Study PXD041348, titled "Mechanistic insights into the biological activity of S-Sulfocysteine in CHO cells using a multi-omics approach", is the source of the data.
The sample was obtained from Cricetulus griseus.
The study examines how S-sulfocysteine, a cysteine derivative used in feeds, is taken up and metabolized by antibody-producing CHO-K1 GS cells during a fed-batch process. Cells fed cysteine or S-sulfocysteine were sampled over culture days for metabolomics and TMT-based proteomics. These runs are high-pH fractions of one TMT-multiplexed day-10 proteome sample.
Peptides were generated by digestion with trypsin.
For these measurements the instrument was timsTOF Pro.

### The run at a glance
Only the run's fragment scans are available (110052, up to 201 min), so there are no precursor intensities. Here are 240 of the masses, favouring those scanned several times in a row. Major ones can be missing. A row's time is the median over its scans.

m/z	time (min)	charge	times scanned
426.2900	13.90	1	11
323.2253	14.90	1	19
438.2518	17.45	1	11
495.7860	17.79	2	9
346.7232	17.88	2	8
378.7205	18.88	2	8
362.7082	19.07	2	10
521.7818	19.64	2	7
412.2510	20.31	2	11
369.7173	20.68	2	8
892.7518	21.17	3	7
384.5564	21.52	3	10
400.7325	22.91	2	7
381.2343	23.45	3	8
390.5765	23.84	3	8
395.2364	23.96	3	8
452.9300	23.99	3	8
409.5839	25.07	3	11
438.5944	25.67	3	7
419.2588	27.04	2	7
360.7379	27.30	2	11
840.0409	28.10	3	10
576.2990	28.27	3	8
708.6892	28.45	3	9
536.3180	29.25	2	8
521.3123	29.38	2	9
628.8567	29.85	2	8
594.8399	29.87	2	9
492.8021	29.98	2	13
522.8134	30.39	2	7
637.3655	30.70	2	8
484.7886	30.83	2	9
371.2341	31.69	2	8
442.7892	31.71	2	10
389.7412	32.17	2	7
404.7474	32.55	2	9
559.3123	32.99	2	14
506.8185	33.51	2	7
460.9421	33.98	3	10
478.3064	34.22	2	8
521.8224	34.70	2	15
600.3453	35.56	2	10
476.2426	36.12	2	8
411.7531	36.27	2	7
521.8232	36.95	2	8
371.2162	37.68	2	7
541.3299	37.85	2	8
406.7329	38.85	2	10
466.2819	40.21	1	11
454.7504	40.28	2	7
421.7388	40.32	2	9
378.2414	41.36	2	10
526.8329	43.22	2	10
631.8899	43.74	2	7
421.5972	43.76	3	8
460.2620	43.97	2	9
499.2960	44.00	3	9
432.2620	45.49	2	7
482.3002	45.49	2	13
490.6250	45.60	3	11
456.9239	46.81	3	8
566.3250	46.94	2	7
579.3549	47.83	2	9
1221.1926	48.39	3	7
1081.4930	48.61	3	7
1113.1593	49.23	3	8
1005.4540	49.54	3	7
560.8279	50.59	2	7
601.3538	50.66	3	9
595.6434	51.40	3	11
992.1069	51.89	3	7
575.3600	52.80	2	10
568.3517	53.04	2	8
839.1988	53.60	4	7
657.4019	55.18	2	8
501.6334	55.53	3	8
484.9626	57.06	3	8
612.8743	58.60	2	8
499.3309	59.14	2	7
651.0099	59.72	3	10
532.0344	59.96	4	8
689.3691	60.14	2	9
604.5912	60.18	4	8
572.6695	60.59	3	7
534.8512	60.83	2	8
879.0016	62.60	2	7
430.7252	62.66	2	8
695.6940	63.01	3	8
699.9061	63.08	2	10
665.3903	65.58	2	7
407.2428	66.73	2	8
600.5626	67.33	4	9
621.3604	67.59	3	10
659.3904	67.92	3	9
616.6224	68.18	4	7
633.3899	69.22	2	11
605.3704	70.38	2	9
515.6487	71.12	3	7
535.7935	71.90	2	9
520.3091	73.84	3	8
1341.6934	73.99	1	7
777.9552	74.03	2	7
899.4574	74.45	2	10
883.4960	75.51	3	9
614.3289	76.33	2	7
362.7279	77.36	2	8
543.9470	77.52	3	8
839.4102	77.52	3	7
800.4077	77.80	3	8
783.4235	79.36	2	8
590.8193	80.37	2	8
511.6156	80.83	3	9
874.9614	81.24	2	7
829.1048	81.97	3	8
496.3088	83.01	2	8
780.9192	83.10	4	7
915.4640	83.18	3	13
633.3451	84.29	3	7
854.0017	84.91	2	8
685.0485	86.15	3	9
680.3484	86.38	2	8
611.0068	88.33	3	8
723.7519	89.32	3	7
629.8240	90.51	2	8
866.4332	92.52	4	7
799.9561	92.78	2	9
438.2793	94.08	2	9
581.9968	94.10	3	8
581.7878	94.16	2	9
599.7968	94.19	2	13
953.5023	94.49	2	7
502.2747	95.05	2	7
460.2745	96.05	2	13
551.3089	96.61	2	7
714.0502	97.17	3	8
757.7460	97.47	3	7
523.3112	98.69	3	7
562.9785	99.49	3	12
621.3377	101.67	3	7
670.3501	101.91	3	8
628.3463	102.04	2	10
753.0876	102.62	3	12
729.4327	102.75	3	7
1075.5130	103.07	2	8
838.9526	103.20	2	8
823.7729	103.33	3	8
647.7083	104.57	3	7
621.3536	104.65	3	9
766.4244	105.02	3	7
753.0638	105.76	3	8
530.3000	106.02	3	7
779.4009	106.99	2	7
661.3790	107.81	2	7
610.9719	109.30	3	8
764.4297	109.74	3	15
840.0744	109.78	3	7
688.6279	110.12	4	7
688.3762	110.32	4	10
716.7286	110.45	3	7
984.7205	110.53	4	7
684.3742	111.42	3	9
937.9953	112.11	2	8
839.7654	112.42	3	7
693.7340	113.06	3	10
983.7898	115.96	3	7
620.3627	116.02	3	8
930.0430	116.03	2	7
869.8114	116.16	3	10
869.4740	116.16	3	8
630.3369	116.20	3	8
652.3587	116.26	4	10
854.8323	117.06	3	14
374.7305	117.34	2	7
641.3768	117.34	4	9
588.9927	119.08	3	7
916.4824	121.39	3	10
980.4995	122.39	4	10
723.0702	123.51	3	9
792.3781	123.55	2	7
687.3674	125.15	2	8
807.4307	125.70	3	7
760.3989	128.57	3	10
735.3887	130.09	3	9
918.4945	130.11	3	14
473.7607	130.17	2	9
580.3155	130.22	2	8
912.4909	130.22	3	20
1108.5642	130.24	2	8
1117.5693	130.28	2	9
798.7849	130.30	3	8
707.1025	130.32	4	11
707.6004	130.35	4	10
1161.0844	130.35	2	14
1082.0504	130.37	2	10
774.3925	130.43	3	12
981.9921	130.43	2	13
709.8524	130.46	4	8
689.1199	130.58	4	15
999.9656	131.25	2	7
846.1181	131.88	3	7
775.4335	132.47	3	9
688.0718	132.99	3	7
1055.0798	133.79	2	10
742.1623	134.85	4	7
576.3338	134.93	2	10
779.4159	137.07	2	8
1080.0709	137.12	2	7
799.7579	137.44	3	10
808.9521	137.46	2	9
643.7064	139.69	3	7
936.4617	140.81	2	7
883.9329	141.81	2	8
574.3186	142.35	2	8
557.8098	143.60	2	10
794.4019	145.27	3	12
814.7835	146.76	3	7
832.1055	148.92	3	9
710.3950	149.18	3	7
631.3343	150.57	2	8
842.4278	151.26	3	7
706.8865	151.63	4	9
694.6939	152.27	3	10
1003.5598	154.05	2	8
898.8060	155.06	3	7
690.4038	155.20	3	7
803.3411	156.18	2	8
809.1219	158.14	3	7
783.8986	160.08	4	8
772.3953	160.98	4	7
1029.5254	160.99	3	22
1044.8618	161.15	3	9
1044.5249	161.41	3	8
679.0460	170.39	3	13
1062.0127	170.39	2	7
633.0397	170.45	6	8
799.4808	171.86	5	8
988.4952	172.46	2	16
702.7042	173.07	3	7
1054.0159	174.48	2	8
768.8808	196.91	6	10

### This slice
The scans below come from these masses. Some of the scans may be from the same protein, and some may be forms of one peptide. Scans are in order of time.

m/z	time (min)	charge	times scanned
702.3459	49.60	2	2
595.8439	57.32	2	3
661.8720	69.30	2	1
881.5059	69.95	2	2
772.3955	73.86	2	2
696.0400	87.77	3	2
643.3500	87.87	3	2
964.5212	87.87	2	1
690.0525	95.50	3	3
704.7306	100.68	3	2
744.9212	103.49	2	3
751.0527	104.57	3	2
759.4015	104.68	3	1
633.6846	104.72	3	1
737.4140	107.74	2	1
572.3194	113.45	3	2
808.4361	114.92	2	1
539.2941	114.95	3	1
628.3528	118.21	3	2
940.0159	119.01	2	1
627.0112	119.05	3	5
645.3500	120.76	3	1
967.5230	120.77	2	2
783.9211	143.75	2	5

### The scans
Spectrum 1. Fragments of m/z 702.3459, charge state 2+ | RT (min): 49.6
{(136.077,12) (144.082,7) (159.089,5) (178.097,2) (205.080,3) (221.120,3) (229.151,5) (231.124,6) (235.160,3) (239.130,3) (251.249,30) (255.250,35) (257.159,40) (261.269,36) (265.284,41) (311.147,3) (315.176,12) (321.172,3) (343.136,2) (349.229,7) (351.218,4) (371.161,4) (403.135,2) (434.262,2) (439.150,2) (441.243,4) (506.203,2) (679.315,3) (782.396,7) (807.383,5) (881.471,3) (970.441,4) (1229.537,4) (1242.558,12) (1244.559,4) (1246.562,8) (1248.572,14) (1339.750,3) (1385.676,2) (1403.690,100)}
Fragment annotation:
| m/z | ion |
|---|---|
| 679.315 | y6 |
| 807.383 | y8 |
| 970.441 | y9 |
| 434.262 | b1 |
| 782.396 | b5 |
| 881.471 | b6 |
| 506.203 | y4-NH3 |
| 1403.690 | parent |
| 136.077 | immonium Y |
Candidates, best first: {"[TMTpro]-EYGAGVC[Carbamidomethyl]STR": "probable, 90%"}

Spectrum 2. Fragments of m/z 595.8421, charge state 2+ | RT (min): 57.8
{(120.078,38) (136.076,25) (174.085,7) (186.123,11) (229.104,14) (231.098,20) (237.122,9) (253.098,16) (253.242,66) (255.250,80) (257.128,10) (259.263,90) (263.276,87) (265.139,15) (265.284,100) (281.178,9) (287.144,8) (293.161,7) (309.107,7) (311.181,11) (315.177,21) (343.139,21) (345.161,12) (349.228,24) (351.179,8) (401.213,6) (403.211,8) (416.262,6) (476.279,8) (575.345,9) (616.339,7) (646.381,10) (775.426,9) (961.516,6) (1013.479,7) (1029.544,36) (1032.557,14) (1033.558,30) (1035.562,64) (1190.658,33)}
Fragment annotation:
| m/z | ion |
|---|---|
| 416.262 | y3 |
| 616.339 | y5 |
| 476.279 | b2 |
| 575.345 | b3 |
| 646.381 | b4 |
| 775.426 | b5 |
Candidates, best first: {"[TMTpro]-GNVAEQLR": "probable, 90%"}

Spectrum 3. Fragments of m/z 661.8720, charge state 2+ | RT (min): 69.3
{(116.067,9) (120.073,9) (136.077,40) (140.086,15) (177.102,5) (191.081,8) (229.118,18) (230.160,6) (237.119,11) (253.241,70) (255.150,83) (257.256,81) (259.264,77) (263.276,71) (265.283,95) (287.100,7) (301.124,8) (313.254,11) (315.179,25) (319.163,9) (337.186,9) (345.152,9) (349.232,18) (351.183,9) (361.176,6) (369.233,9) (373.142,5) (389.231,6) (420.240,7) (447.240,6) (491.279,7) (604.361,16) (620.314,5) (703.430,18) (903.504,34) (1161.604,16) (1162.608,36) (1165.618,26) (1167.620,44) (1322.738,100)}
Fragment annotation:
| m/z | ion |
|---|---|
| 620.314 | y5 |
| 903.504 | y8 |
| 420.240 | b1 |
| 491.279 | b2 |
| 604.361 | b3 |
| 703.430 | b4 |
| 1322.738 | parent |
| 136.077 | immonium Y |
Candidates, best first: {"[TMTpro]-DAIVYGQPR": "confident, 99%"}

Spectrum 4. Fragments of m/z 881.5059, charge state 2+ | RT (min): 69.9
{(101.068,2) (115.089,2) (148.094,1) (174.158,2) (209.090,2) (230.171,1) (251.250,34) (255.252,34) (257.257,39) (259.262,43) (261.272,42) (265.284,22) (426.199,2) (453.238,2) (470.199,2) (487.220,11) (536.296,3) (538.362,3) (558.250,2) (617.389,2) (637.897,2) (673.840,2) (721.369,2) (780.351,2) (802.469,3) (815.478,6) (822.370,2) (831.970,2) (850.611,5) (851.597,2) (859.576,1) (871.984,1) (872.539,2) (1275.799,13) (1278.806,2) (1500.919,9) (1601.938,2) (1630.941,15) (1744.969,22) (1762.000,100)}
Fragment annotation:
| m/z | ion |
|---|---|
| 487.220 | y4 |
| 558.250 | y5 |
| 850.611 | b2 |
| 1275.799 | b6 |
| 1500.919 | b8 |
| 815.478 | b9++ |
| 470.199 | y4-NH3 |
Candidates, best first: {"[TMTpro]-LK[TMTpro]PQEAPQEN": "probable, 85%", "other": "unlikely, 15%"}

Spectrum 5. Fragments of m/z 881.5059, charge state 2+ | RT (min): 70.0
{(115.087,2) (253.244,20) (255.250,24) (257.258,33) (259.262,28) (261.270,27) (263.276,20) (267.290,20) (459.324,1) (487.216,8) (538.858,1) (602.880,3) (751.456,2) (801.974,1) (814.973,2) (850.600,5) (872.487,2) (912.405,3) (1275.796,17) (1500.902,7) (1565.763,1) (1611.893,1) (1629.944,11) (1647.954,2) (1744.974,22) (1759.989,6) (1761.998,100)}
Same precursor as scan 4 and at about the same time. Shared peaks include scan 4's b2, b6, b8 and y4.
Fragment annotation:
| m/z | ion |
|---|---|
| 487.216 | y4 |
| 912.405 | y8 |
| 850.600 | b2 |
| 602.880 | b5++ |
| 1275.796 | b6 |
| 1500.902 | b8 |
| 1629.944 | b9 |
| 1761.998 | parent |
Candidates, best first: {"[TMTpro]-LK[TMTpro]PQEAPQEN": "confident, 99%"}

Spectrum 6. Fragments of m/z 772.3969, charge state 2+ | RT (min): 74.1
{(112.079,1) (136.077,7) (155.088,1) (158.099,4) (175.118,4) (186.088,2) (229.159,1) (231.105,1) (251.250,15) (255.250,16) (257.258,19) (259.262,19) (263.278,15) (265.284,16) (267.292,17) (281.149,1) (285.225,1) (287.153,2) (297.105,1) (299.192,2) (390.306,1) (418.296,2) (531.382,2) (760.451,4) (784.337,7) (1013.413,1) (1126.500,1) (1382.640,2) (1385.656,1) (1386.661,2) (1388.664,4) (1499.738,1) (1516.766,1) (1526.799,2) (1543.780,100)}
Fragment annotation:
| m/z | ion |
|---|---|
| 175.118 | y1 |
| 784.337 | y6 |
| 1013.413 | y8 |
| 1126.500 | y9 |
| 418.296 | b1 |
| 531.382 | b2 |
| 760.451 | b4 |
| 390.306 | a1 |
| 1543.780 | parent |
| 136.077 | immonium Y |
Candidates, best first: {"[TMTpro]-IINDNATYC[Carbamidomethyl]R": "probable, 90%"}

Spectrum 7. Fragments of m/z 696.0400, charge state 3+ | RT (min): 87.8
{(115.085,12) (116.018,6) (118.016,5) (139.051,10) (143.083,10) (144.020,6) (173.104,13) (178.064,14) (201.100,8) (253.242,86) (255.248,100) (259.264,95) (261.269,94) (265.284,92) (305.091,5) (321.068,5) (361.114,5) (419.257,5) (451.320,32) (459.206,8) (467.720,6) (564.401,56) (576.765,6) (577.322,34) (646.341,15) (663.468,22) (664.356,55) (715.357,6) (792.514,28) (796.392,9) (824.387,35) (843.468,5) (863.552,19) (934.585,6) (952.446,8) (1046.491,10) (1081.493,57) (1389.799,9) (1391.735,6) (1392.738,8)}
Fragment annotation:
| m/z | ion |
|---|---|
| 451.320 | y1 |
| 564.401 | y2 |
| 663.468 | y3 |
| 792.514 | y4 |
| 863.552 | y5 |
| 934.585 | y6 |
| 419.257 | b1 |
| 577.322 | b3 |
| 664.356 | b4 |
| 824.387 | b5 |
| 952.446 | b6 |
| 1081.493 | b7 |
| 646.341 | b4-H2O |
| 796.392 | a5 |
| 305.091 | GSC[Carbamidomethyl] internal |
Candidates, best first: {"[TMTpro]-NTGSC[Carbamidomethyl]QEAAAEVLK[TMTpro]": "confident, 99%"}

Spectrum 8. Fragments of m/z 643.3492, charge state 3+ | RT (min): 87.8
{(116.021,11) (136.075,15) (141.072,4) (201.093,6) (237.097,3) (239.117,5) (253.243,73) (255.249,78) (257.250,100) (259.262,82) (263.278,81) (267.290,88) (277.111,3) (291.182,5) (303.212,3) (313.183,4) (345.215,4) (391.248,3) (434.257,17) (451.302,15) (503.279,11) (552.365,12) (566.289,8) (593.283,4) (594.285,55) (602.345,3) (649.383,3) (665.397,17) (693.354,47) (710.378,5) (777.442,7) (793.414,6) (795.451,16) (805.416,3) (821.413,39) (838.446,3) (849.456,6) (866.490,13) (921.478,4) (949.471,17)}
Fragment annotation:
| m/z | ion |
|---|---|
| 552.365 | y2 |
| 795.451 | y4 |
| 866.490 | y5 |
| 434.257 | b1 |
| 594.285 | b2 |
| 693.354 | b3 |
| 821.413 | b4 |
| 949.471 | b5 |
| 649.383 | y3-NH3 |
| 777.442 | y4-H2O |
| 849.456 | y5-NH3 |
| 566.289 | a2 |
| 793.414 | a4 |
| 921.478 | a5 |
Candidates, best first: {"[TMTpro]-EC[Carbamidomethyl]VQQLAENTK[TMTpro]": "confident, 99%"}

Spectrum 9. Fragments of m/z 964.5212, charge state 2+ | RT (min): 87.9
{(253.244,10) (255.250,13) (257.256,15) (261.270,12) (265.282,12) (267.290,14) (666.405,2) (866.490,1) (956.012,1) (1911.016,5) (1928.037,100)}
Fragment annotation:
| m/z | ion |
|---|---|
| 666.405 | y3 |
| 866.490 | y5 |
| 956.012 | parent-NH3++ |
| 1928.037 | parent |
Candidates, best first: {"[TMTpro]-EC[Carbamidomethyl]VQQLAENTK[TMTpro]": "possible, 60%", "other": "possible, 40%"}

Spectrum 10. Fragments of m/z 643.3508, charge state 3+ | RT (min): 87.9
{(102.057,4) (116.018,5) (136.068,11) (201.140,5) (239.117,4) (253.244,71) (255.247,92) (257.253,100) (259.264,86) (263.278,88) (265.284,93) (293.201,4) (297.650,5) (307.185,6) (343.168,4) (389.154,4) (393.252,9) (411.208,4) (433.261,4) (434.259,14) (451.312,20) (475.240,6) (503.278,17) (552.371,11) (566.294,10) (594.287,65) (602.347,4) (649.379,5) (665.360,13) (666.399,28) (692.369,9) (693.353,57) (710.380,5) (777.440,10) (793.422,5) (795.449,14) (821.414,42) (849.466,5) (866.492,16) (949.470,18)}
The same precursor as scan 8 and at about the same time. Shared peaks include that scan's b1, b2, b3, b4, b5, y2, y4 and y5.
Fragment annotation:
| m/z | ion |
|---|---|
| 451.312 | y1 |
| 552.371 | y2 |
| 666.399 | y3 |
| 795.449 | y4 |
| 866.492 | y5 |
| 434.259 | b1 |
| 594.287 | b2 |
| 693.353 | b3 |
| 821.414 | b4 |
| 949.470 | b5 |
| 649.379 | y3-NH3 |
| 777.440 | y4-H2O |
| 849.466 | y5-NH3 |
| 566.294 | a2 |
| 665.360 | a3 |
| 793.422 | a4 |
Candidates, best first: {"[TMTpro]-EC[Carbamidomethyl]VQQLAENTK[TMTpro]": "confident, 99%"}

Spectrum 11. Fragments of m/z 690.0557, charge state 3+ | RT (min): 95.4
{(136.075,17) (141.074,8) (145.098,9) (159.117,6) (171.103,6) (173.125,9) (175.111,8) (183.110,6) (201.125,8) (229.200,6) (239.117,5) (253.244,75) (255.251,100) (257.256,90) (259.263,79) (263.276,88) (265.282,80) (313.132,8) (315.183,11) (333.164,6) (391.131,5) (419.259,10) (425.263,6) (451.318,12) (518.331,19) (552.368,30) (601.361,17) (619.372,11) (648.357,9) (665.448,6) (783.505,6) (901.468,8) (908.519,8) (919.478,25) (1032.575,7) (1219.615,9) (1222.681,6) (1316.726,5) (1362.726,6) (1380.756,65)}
Fragment annotation:
| m/z | ion |
|---|---|
| 451.318 | y1 |
| 552.368 | y2 |
| 665.448 | y3 |
| 419.259 | b1 |
| 518.331 | b2 |
| 619.372 | b3 |
| 919.478 | b6 |
| 1032.575 | b7 |
| 601.361 | b3-H2O |
| 901.468 | b6-H2O |
Candidates, best first: {"[TMTpro]-NVTANDLQENITK[TMTpro]": "confident, 99%"}

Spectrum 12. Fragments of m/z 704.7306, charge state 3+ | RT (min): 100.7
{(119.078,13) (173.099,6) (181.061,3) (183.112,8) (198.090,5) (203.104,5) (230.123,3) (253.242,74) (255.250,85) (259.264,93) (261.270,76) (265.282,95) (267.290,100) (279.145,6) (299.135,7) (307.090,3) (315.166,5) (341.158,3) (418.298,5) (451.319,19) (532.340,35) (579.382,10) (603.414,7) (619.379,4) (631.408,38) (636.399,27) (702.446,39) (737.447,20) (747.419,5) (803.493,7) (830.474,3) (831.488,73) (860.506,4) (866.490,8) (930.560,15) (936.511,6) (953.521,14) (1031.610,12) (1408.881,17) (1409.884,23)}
Fragment annotation:
| m/z | ion |
|---|---|
| 451.319 | y1 |
| 579.382 | y2 |
| 636.399 | y3 |
| 737.447 | y4 |
| 866.490 | y5 |
| 953.521 | y6 |
| 418.298 | b1 |
| 532.340 | b2 |
| 631.408 | b3 |
| 702.446 | b4 |
| 831.488 | b5 |
| 930.560 | b6 |
| 1031.610 | b7 |
| 619.379 | y3-NH3 |
| 603.414 | a3 |
| 803.493 | a5 |
Candidates, best first: {"[TMTpro]-LNVAEVTQSETGQK[TMTpro]": "confident, 99%"}

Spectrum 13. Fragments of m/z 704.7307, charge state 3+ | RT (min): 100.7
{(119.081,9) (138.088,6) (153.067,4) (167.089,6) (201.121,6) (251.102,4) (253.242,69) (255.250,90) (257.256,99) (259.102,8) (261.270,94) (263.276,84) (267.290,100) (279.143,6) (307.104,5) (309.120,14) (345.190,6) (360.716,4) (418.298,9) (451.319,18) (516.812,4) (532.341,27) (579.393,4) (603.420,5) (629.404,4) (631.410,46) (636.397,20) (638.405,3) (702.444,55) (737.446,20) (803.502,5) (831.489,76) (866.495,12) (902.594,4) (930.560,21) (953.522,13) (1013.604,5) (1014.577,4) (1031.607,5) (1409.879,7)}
The same precursor as scan 12 and at about the same time. Shared peaks include that scan's b5, b6, b7, y1, y3, y4, y5 and y6.
Fragment annotation:
| m/z | ion |
|---|---|
| 451.319 | y1 |
| 636.397 | y3 |
| 737.446 | y4 |
| 866.495 | y5 |
| 953.522 | y6 |
| 418.298 | b1 |
| 532.341 | b2 |
| 631.410 | b3 |
| 702.444 | b4 |
| 831.489 | b5 |
| 930.560 | b6 |
| 1031.607 | b7 |
| 360.716 | y4-NH3++ |
| 1013.604 | b7-H2O |
| 1014.577 | b7-NH3 |
| 603.420 | a3 |
Candidates, best first: {"[TMTpro]-LNVAEVTQSETGQK[TMTpro]": "confident, 99%"}

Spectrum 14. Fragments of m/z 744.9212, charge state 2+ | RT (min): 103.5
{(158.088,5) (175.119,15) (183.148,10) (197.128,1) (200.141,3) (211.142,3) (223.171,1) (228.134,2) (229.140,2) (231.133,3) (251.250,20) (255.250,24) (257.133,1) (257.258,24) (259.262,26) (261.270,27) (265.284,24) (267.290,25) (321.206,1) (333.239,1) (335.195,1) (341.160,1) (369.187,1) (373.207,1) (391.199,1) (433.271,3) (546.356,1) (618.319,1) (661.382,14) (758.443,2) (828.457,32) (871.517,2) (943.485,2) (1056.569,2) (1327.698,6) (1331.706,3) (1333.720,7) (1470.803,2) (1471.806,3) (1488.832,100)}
Fragment annotation:
| m/z | ion |
|---|---|
| 175.119 | y1 |
| 391.199 | y3 |
| 618.319 | y5 |
| 828.457 | y7 |
| 943.485 | y8 |
| 1056.569 | y9 |
| 433.271 | b1 |
| 546.356 | b2 |
| 661.382 | b3 |
| 758.443 | b4 |
| 871.517 | b5 |
| 1488.832 | parent |
Candidates, best first: {"[TMTpro]-QLDPINLTDR": "confident, 99%"}

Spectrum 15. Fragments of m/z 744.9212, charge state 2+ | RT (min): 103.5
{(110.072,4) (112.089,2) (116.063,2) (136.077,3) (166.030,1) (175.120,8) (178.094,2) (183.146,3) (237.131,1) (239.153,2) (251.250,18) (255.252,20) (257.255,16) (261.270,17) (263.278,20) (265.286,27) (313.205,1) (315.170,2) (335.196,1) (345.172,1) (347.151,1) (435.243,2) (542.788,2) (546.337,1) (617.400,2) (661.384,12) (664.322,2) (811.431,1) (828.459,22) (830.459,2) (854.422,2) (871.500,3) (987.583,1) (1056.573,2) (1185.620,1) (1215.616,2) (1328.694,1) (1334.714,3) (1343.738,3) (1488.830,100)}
The same precursor as scan 14 and at about the same time. Recurring here: that scan's b3, y1, y7 and y9.
Fragment annotation:
| m/z | ion |
|---|---|
| 175.120 | y1 |
| 828.459 | y7 |
| 1056.573 | y9 |
| 661.384 | b3 |
| 811.431 | y7-NH3 |
| 1488.830 | parent |
Candidates, best first: {"[TMTpro]-QLDPINLTDR": "probable, 90%"}

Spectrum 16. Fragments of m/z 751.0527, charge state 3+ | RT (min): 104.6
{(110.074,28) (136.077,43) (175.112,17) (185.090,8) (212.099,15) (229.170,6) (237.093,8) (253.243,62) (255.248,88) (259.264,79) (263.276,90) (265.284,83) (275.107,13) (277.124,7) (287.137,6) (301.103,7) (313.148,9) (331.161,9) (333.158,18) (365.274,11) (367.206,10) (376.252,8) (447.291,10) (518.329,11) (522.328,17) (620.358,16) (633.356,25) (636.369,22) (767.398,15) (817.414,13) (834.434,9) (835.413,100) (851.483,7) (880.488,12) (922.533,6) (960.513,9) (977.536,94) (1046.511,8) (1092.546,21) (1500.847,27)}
Fragment annotation:
| m/z | ion |
|---|---|
| 636.369 | y5 |
| 767.398 | y6 |
| 880.488 | y7 |
| 977.536 | y8 |
| 376.252 | b1 |
| 447.291 | b2 |
| 518.329 | b3 |
| 633.356 | b4 |
| 835.413 | b6 |
| 1046.511 | b8 |
| 960.513 | y8-NH3 |
| 817.414 | b6-H2O |
| 110.074 | immonium H |
Candidates, best first: {"[TMTpro]-AAADSDPNLDPLMNPHIR": "confident, 99%"}

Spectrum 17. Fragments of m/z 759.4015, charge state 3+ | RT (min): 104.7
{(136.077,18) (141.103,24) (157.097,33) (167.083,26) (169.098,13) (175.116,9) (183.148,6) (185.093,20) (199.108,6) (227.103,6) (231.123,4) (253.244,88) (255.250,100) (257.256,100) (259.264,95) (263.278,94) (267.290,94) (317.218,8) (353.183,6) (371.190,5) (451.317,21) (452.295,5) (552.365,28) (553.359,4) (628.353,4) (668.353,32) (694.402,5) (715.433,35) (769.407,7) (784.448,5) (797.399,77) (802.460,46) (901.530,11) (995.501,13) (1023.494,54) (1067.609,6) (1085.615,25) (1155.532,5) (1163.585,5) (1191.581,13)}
Fragment annotation:
| m/z | ion |
|---|---|
| 451.317 | y1 |
| 552.365 | y2 |
| 715.433 | y3 |
| 802.460 | y4 |
| 901.530 | y5 |
| 1085.615 | y7 |
| 668.353 | b3 |
| 797.399 | b4 |
| 1023.494 | b6 |
| 1191.581 | b8 |
| 784.448 | y4-H2O |
| 1067.609 | y7-H2O |
| 769.407 | a4 |
| 995.501 | a6 |
| 1163.585 | a8 |
| 353.183 | PAPS internal |
| 371.190 | PSVS internal |
| 136.077 | immonium Y |
Candidates, best first: {"[TMTpro]-FTDEPEPAPSVSYTK[TMTpro]": "confident, 99%"}

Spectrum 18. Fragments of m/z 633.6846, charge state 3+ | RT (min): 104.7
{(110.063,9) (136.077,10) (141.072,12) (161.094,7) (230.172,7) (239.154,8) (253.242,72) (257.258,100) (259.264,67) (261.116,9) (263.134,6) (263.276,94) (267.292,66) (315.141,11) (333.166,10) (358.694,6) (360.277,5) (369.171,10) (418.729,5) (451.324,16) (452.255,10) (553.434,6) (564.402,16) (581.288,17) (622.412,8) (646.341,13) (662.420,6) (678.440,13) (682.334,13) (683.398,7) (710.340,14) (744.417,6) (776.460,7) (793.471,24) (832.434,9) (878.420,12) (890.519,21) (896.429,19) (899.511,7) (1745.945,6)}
Fragment annotation:
| m/z | ion |
|---|---|
| 451.324 | y1 |
| 564.402 | y2 |
| 678.440 | y3 |
| 793.471 | y4 |
| 890.519 | y5 |
| 452.255 | b1 |
| 581.288 | b2 |
| 710.340 | b3 |
| 896.429 | b5 |
| 776.460 | y4-NH3 |
| 832.434 | b5-CH4SO |
| 878.420 | b5-H2O |
| 682.334 | a3 |
Candidates, best first: {"[TMTpro]-M[Oxidation]EEVSLPDNIK[TMTpro]": "confident, 99%"}

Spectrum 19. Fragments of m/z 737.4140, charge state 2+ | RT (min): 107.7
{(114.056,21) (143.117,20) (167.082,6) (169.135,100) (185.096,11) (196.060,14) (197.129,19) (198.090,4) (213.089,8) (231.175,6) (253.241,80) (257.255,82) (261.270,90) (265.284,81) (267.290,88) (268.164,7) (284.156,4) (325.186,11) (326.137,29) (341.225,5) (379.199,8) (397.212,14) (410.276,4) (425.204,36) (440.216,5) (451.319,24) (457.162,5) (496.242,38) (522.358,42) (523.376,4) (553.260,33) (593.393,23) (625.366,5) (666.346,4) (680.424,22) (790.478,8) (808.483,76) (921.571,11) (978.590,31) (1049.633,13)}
Fragment annotation:
| m/z | ion |
|---|---|
| 451.319 | y1 |
| 522.358 | y2 |
| 593.393 | y3 |
| 680.424 | y4 |
| 808.483 | y6 |
| 921.571 | y7 |
| 978.590 | y8 |
| 1049.633 | y9 |
| 114.056 | b1 |
| 326.137 | b3 |
| 425.204 | b4 |
| 496.242 | b5 |
| 553.260 | b6 |
| 666.346 | b7 |
| 790.478 | y6-H2O |
| 268.164 | PVA internal |
| 325.186 | PVAG internal |
Candidates, best first: {"[Acetyl]-ADPVAGIAGSAAK[TMTpro]": "confident, 99%"}

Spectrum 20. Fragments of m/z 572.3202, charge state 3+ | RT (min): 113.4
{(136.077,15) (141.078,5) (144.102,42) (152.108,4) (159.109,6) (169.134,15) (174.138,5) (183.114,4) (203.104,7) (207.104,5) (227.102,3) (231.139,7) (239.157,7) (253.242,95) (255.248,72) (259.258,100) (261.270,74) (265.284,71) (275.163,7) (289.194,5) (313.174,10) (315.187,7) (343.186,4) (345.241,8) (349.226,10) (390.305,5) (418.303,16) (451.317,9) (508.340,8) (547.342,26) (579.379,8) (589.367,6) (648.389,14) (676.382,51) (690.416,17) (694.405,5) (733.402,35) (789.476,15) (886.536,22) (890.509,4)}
Fragment annotation:
| m/z | ion |
|---|---|
| 451.317 | y1 |
| 579.379 | y3 |
| 694.405 | y4 |
| 418.303 | b1 |
| 547.342 | b2 |
| 676.382 | b3 |
| 789.476 | b4 |
| 890.509 | b5 |
| 390.305 | a1 |
| 648.389 | a3 |
Candidates, best first: {"[TMTpro]-LEELTMDGAK[TMTpro]": "confident, 99%"}
Further peaks fit a co-eluting peptide: [TMTpro]-LEEGPPVTTVLTR [z=3] - y5 589.367, y6 690.416, b4 733.402, y8 886.536

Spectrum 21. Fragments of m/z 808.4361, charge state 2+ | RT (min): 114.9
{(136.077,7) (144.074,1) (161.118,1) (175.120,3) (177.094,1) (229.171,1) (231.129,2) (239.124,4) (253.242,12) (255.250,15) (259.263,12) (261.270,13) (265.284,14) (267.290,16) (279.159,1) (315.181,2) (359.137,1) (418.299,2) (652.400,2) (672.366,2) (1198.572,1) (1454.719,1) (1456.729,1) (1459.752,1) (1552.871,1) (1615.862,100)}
Fragment annotation:
| m/z | ion |
|---|---|
| 175.120 | y1 |
| 672.366 | y6 |
| 1198.572 | y10 |
| 418.299 | b1 |
| 652.400 | b3 |
| 1615.862 | parent |
| 136.077 | immonium Y |
Candidates, best first: {"[TMTpro]-LSFYETGEIPR": "probable, 90%"}

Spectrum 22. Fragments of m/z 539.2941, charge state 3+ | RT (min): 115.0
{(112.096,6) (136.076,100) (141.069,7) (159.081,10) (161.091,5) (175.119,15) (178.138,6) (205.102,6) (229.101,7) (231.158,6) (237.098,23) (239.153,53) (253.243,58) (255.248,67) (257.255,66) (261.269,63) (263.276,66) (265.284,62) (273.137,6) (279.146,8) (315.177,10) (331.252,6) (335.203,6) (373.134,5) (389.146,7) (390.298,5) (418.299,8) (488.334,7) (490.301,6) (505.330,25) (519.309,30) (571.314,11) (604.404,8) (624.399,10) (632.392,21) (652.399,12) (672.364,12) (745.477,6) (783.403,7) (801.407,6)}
The same neutral mass as scan 21, in a different charge state and at about the same time. Recurring here: scan 21's b1, b3, y1 and y6.
Fragment annotation:
| m/z | ion |
|---|---|
| 175.119 | y1 |
| 571.314 | y5 |
| 672.364 | y6 |
| 801.407 | y7 |
| 418.299 | b1 |
| 505.330 | b2 |
| 652.399 | b3 |
| 783.403 | y7-H2O |
| 390.298 | a1 |
| 624.399 | a3 |
| 136.076 | immonium Y |
Candidates, best first: {"[TMTpro]-LSFYETGEIPR": "confident, 99%"}

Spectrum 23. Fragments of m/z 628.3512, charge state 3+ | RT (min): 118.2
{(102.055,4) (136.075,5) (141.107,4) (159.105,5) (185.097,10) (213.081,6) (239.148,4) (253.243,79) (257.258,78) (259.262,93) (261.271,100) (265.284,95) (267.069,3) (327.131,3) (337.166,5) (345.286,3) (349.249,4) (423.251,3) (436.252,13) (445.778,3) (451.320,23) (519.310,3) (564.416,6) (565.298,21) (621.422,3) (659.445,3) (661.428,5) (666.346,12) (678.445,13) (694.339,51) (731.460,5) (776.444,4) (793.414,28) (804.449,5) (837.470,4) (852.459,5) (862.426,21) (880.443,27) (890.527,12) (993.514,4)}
Relative to scan 18, the neutral mass is about 16.00 Da lighter. The peaks in common include that scan's y1, y3 and y5. Shifted by that mass: that scan's b1 to 436.252, b2 to 565.298, b3 to 694.339, b5 to 880.443.
Fragment annotation:
| m/z | ion |
|---|---|
| 451.320 | y1 |
| 678.445 | y3 |
| 890.527 | y5 |
| 436.252 | b1 |
| 565.298 | b2 |
| 694.339 | b3 |
| 793.414 | b4 |
| 880.443 | b5 |
| 993.514 | b6 |
| 661.428 | y3-NH3 |
| 776.444 | y4-NH3 |
| 862.426 | b5-H2O |
| 666.346 | a3 |
| 327.131 | PDN internal |
| 102.055 | immonium E |
Candidates, best first: {"[TMTpro]-MEEVSLPDNIK[TMTpro]": "confident, 99%"}

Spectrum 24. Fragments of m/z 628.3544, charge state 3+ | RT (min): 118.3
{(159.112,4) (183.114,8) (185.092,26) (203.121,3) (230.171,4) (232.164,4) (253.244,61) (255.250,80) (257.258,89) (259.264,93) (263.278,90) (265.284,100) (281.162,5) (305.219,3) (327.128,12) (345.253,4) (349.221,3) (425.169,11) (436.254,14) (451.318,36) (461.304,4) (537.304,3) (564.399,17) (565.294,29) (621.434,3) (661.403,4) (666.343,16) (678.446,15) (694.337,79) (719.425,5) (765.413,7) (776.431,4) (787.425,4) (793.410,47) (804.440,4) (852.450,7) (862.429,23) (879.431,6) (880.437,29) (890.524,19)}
The same precursor as scan 23 and at about the same time. The peaks in common include that scan's b1, b2, b3, b4, b5, y1, y3 and y5.
Fragment annotation:
| m/z | ion |
|---|---|
| 451.318 | y1 |
| 564.399 | y2 |
| 678.446 | y3 |
| 890.524 | y5 |
| 436.254 | b1 |
| 565.294 | b2 |
| 694.337 | b3 |
| 793.410 | b4 |
| 880.437 | b5 |
| 862.429 | b5-H2O |
| 537.304 | a2 |
| 666.343 | a3 |
| 765.413 | a4 |
| 327.128 | PDN internal |
Candidates, best first: {"[TMTpro]-MEEVSLPDNIK[TMTpro]": "confident, 99%"}

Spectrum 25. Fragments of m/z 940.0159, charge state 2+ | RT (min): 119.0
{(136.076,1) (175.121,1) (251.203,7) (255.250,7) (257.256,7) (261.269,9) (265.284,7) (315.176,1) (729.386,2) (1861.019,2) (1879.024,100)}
Fragment annotation:
| m/z | ion |
|---|---|
| 175.121 | y1 |
| 729.386 | y6 |
| 1879.024 | parent |
| 136.076 | immonium Y |
Candidates, best first: {"[TMTpro]-DLYVNIQPLQESR": "possible, 60%", "other": "possible, 40%"}

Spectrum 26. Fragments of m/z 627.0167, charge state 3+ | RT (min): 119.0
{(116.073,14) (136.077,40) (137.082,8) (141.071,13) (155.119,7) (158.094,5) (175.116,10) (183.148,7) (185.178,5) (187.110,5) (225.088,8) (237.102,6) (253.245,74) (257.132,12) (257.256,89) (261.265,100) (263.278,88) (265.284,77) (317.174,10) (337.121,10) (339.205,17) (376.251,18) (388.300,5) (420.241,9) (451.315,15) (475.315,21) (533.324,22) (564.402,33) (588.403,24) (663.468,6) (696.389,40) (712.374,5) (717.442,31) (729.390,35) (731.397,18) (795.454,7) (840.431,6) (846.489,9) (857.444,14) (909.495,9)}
Fragment annotation:
| m/z | ion |
|---|---|
| 175.116 | y1 |
| 729.390 | y6 |
| 857.444 | y7 |
| 420.241 | b1 |
| 533.324 | b2 |
| 696.389 | b3 |
| 795.454 | b4 |
| 909.495 | b5 |
| 158.094 | y1-NH3 |
| 840.431 | y7-NH3 |
| 136.077 | immonium Y |
| 137.082 | immonium Y iso1 |
Candidates, best first: {"[TMTpro]-DLYVNIQPLQESR": "confident, 99%"}

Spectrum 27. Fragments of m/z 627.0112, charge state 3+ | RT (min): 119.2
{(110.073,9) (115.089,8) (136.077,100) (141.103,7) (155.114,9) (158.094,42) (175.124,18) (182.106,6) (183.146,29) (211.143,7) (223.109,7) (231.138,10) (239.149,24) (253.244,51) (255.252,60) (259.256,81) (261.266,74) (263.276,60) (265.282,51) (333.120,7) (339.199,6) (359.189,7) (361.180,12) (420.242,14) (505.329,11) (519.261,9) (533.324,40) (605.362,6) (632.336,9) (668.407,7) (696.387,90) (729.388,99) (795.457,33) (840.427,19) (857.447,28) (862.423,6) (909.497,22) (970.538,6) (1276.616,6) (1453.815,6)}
The same precursor as scan 26 and at about the same time. Recurring here: scan 26's b1, b2, b3, b4, b5, y6 and y7.
Fragment annotation:
| m/z | ion |
|---|---|
| 632.336 | y5 |
| 729.388 | y6 |
| 857.447 | y7 |
| 970.538 | y8 |
| 420.242 | b1 |
| 533.324 | b2 |
| 696.387 | b3 |
| 795.457 | b4 |
| 909.497 | b5 |
| 158.094 | y1-NH3 |
| 840.427 | y7-NH3 |
| 505.329 | a2 |
| 211.143 | PL internal |
| 136.077 | immonium Y |
Candidates, best first: {"[TMTpro]-DLYVNIQPLQESR": "confident, 99%"}

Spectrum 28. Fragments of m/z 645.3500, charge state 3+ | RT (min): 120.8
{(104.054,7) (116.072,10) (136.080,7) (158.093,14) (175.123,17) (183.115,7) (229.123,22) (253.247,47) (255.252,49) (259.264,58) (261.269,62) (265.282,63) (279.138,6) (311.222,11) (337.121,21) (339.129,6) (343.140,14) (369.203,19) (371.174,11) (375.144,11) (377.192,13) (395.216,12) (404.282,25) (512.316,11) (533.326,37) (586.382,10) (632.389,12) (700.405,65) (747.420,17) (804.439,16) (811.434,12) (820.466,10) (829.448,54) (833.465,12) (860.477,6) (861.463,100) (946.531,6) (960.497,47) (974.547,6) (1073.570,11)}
Fragment annotation:
| m/z | ion |
|---|---|
| 700.405 | y7 |
| 829.448 | y8 |
| 960.497 | y9 |
| 1073.570 | y10 |
| 404.282 | b1 |
| 533.326 | b2 |
| 632.389 | b3 |
| 747.420 | b4 |
| 804.439 | b5 |
| 861.463 | b6 |
| 974.547 | b7 |
| 158.093 | y1-NH3 |
| 512.316 | y4-NH3 |
| 811.434 | y8-H2O |
| 833.465 | a6 |
| 104.054 | immonium M |
Candidates, best first: {"[TMTpro]-VEVDGGIMEGGGQILR": "confident, 99%"}

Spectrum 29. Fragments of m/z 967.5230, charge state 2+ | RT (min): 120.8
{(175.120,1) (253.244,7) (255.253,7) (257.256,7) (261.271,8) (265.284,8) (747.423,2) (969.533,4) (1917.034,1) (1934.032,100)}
Fragment annotation:
| m/z | ion |
|---|---|
| 175.120 | y1 |
| 747.423 | b4 |
| 1934.032 | parent |
Candidates, best first: {"[TMTpro]-VEVDGGIMEGGGQILR": "possible, 60%", "other": "possible, 40%"}

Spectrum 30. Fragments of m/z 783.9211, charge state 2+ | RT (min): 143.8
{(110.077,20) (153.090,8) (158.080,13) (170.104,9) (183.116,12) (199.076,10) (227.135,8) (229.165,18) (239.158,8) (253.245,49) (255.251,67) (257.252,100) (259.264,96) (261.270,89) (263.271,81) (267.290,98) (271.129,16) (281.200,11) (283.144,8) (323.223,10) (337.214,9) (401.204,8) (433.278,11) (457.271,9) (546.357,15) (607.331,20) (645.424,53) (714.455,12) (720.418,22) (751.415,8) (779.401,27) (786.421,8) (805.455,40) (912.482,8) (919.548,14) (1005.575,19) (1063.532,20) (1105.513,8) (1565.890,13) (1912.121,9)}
Fragment annotation:
| m/z | ion |
|---|---|
| 433.278 | b1 |
| 546.357 | b2 |
| 645.424 | b3 |
| 805.455 | b4 |
| 1005.575 | b6 |
Candidates, best first: {"[TMTpro]-QIVC[Carbamidomethyl]ISEDVSL": "likely, 65%", "other": "unlikely, 35%"}

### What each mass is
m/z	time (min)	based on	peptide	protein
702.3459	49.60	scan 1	[TMTpro]-EYGAGVC[Carbamidomethyl]STR	SPTLC2
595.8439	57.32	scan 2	[TMTpro]-GNVAEQLR	Ptgr2
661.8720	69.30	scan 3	[TMTpro]-DAIVYGQPR	SPTLC2
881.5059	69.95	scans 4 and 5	[TMTpro]-LK[TMTpro]PQEAPQEN	Nop56
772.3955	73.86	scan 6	[TMTpro]-IINDNATYC[Carbamidomethyl]R	Nop56
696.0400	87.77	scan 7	[TMTpro]-NTGSC[Carbamidomethyl]QEAAAEVLK[TMTpro]	SPTLC2
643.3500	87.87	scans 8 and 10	[TMTpro]-EC[Carbamidomethyl]VQQLAENTK[TMTpro]	SPTLC2
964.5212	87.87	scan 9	[TMTpro]-EC[Carbamidomethyl]VQQLAENTK[TMTpro] (uncertain)	SPTLC2, if the peptide is right
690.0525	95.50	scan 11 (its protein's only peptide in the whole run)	[TMTpro]-NVTANDLQENITK[TMTpro]	Arhgap19 (rests on one peptide)
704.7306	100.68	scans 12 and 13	[TMTpro]-LNVAEVTQSETGQK[TMTpro]	Parvb
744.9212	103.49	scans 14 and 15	[TMTpro]-QLDPINLTDR	RNA 3'-terminal phosphate cyclase (A0A9J7F9S2)
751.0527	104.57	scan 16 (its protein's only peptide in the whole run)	[TMTpro]-AAADSDPNLDPLMNPHIR	Zfpl1 (rests on one peptide)
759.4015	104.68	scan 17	[TMTpro]-FTDEPEPAPSVSYTK[TMTpro]	Nop56
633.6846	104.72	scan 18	[TMTpro]-M[Oxidation]EEVSLPDNIK[TMTpro]	Ptgr2
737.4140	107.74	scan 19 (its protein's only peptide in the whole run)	[Acetyl]-ADPVAGIAGSAAK[TMTpro]	GAS2-like protein 1 (G3HP06) (rests on one peptide)
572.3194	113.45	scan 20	[TMTpro]-LEELTMDGAK[TMTpro]	Nop56
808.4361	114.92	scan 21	[TMTpro]-LSFYETGEIPR	Nop56
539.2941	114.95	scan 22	[TMTpro]-LSFYETGEIPR	Nop56
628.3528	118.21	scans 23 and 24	[TMTpro]-MEEVSLPDNIK[TMTpro]	Ptgr2
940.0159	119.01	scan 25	[TMTpro]-DLYVNIQPLQESR (uncertain)	RNA 3'-terminal phosphate cyclase (A0A9J7F9S2), if the peptide is right
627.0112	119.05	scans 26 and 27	[TMTpro]-DLYVNIQPLQESR	RNA 3'-terminal phosphate cyclase (A0A9J7F9S2)
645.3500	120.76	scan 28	[TMTpro]-VEVDGGIMEGGGQILR	RNA 3'-terminal phosphate cyclase (A0A9J7F9S2)
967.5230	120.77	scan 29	[TMTpro]-VEVDGGIMEGGGQILR (uncertain)	RNA 3'-terminal phosphate cyclase (A0A9J7F9S2), if the peptide is right
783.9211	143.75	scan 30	[TMTpro]-QIVC[Carbamidomethyl]ISEDVSL (uncertain)	Ptgr2, if the peptide is right

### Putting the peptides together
- Scans 1, 3, 7, 8 and 10: 4 peptides of Serine palmitoyltransferase 2 (SPTLC2, O54694). These scans cover residues 182-205, 292-300 and 435-445 of its 560 residues. Scan 9 may belong here too.
- Scans 2, 18, 23 and 24: 2 peptides of Prostaglandin reductase 2 (Ptgr2, A0A9J7G261). These scans cover residues 58-68 and 244-251 of its 384 residues. Scan 30 may belong here too.
- Scans 4, 5, 6, 17, 20, 21 and 22: 5 peptides of Nucleolar protein 56 (Nop56, G3H451). These scans cover residues 203-212, 231-240, 405-415, 486-495 and 563-577 of its 592 residues.
- Scans 14, 15, 26, 27 and 28: 3 peptides of RNA 3'-terminal phosphate cyclase (LOC100760159, A0A9J7F9S2). These scans cover residues 6-21, 177-186 and 224-236 of its 366 residues. Scans 25 and 29 may belong here too.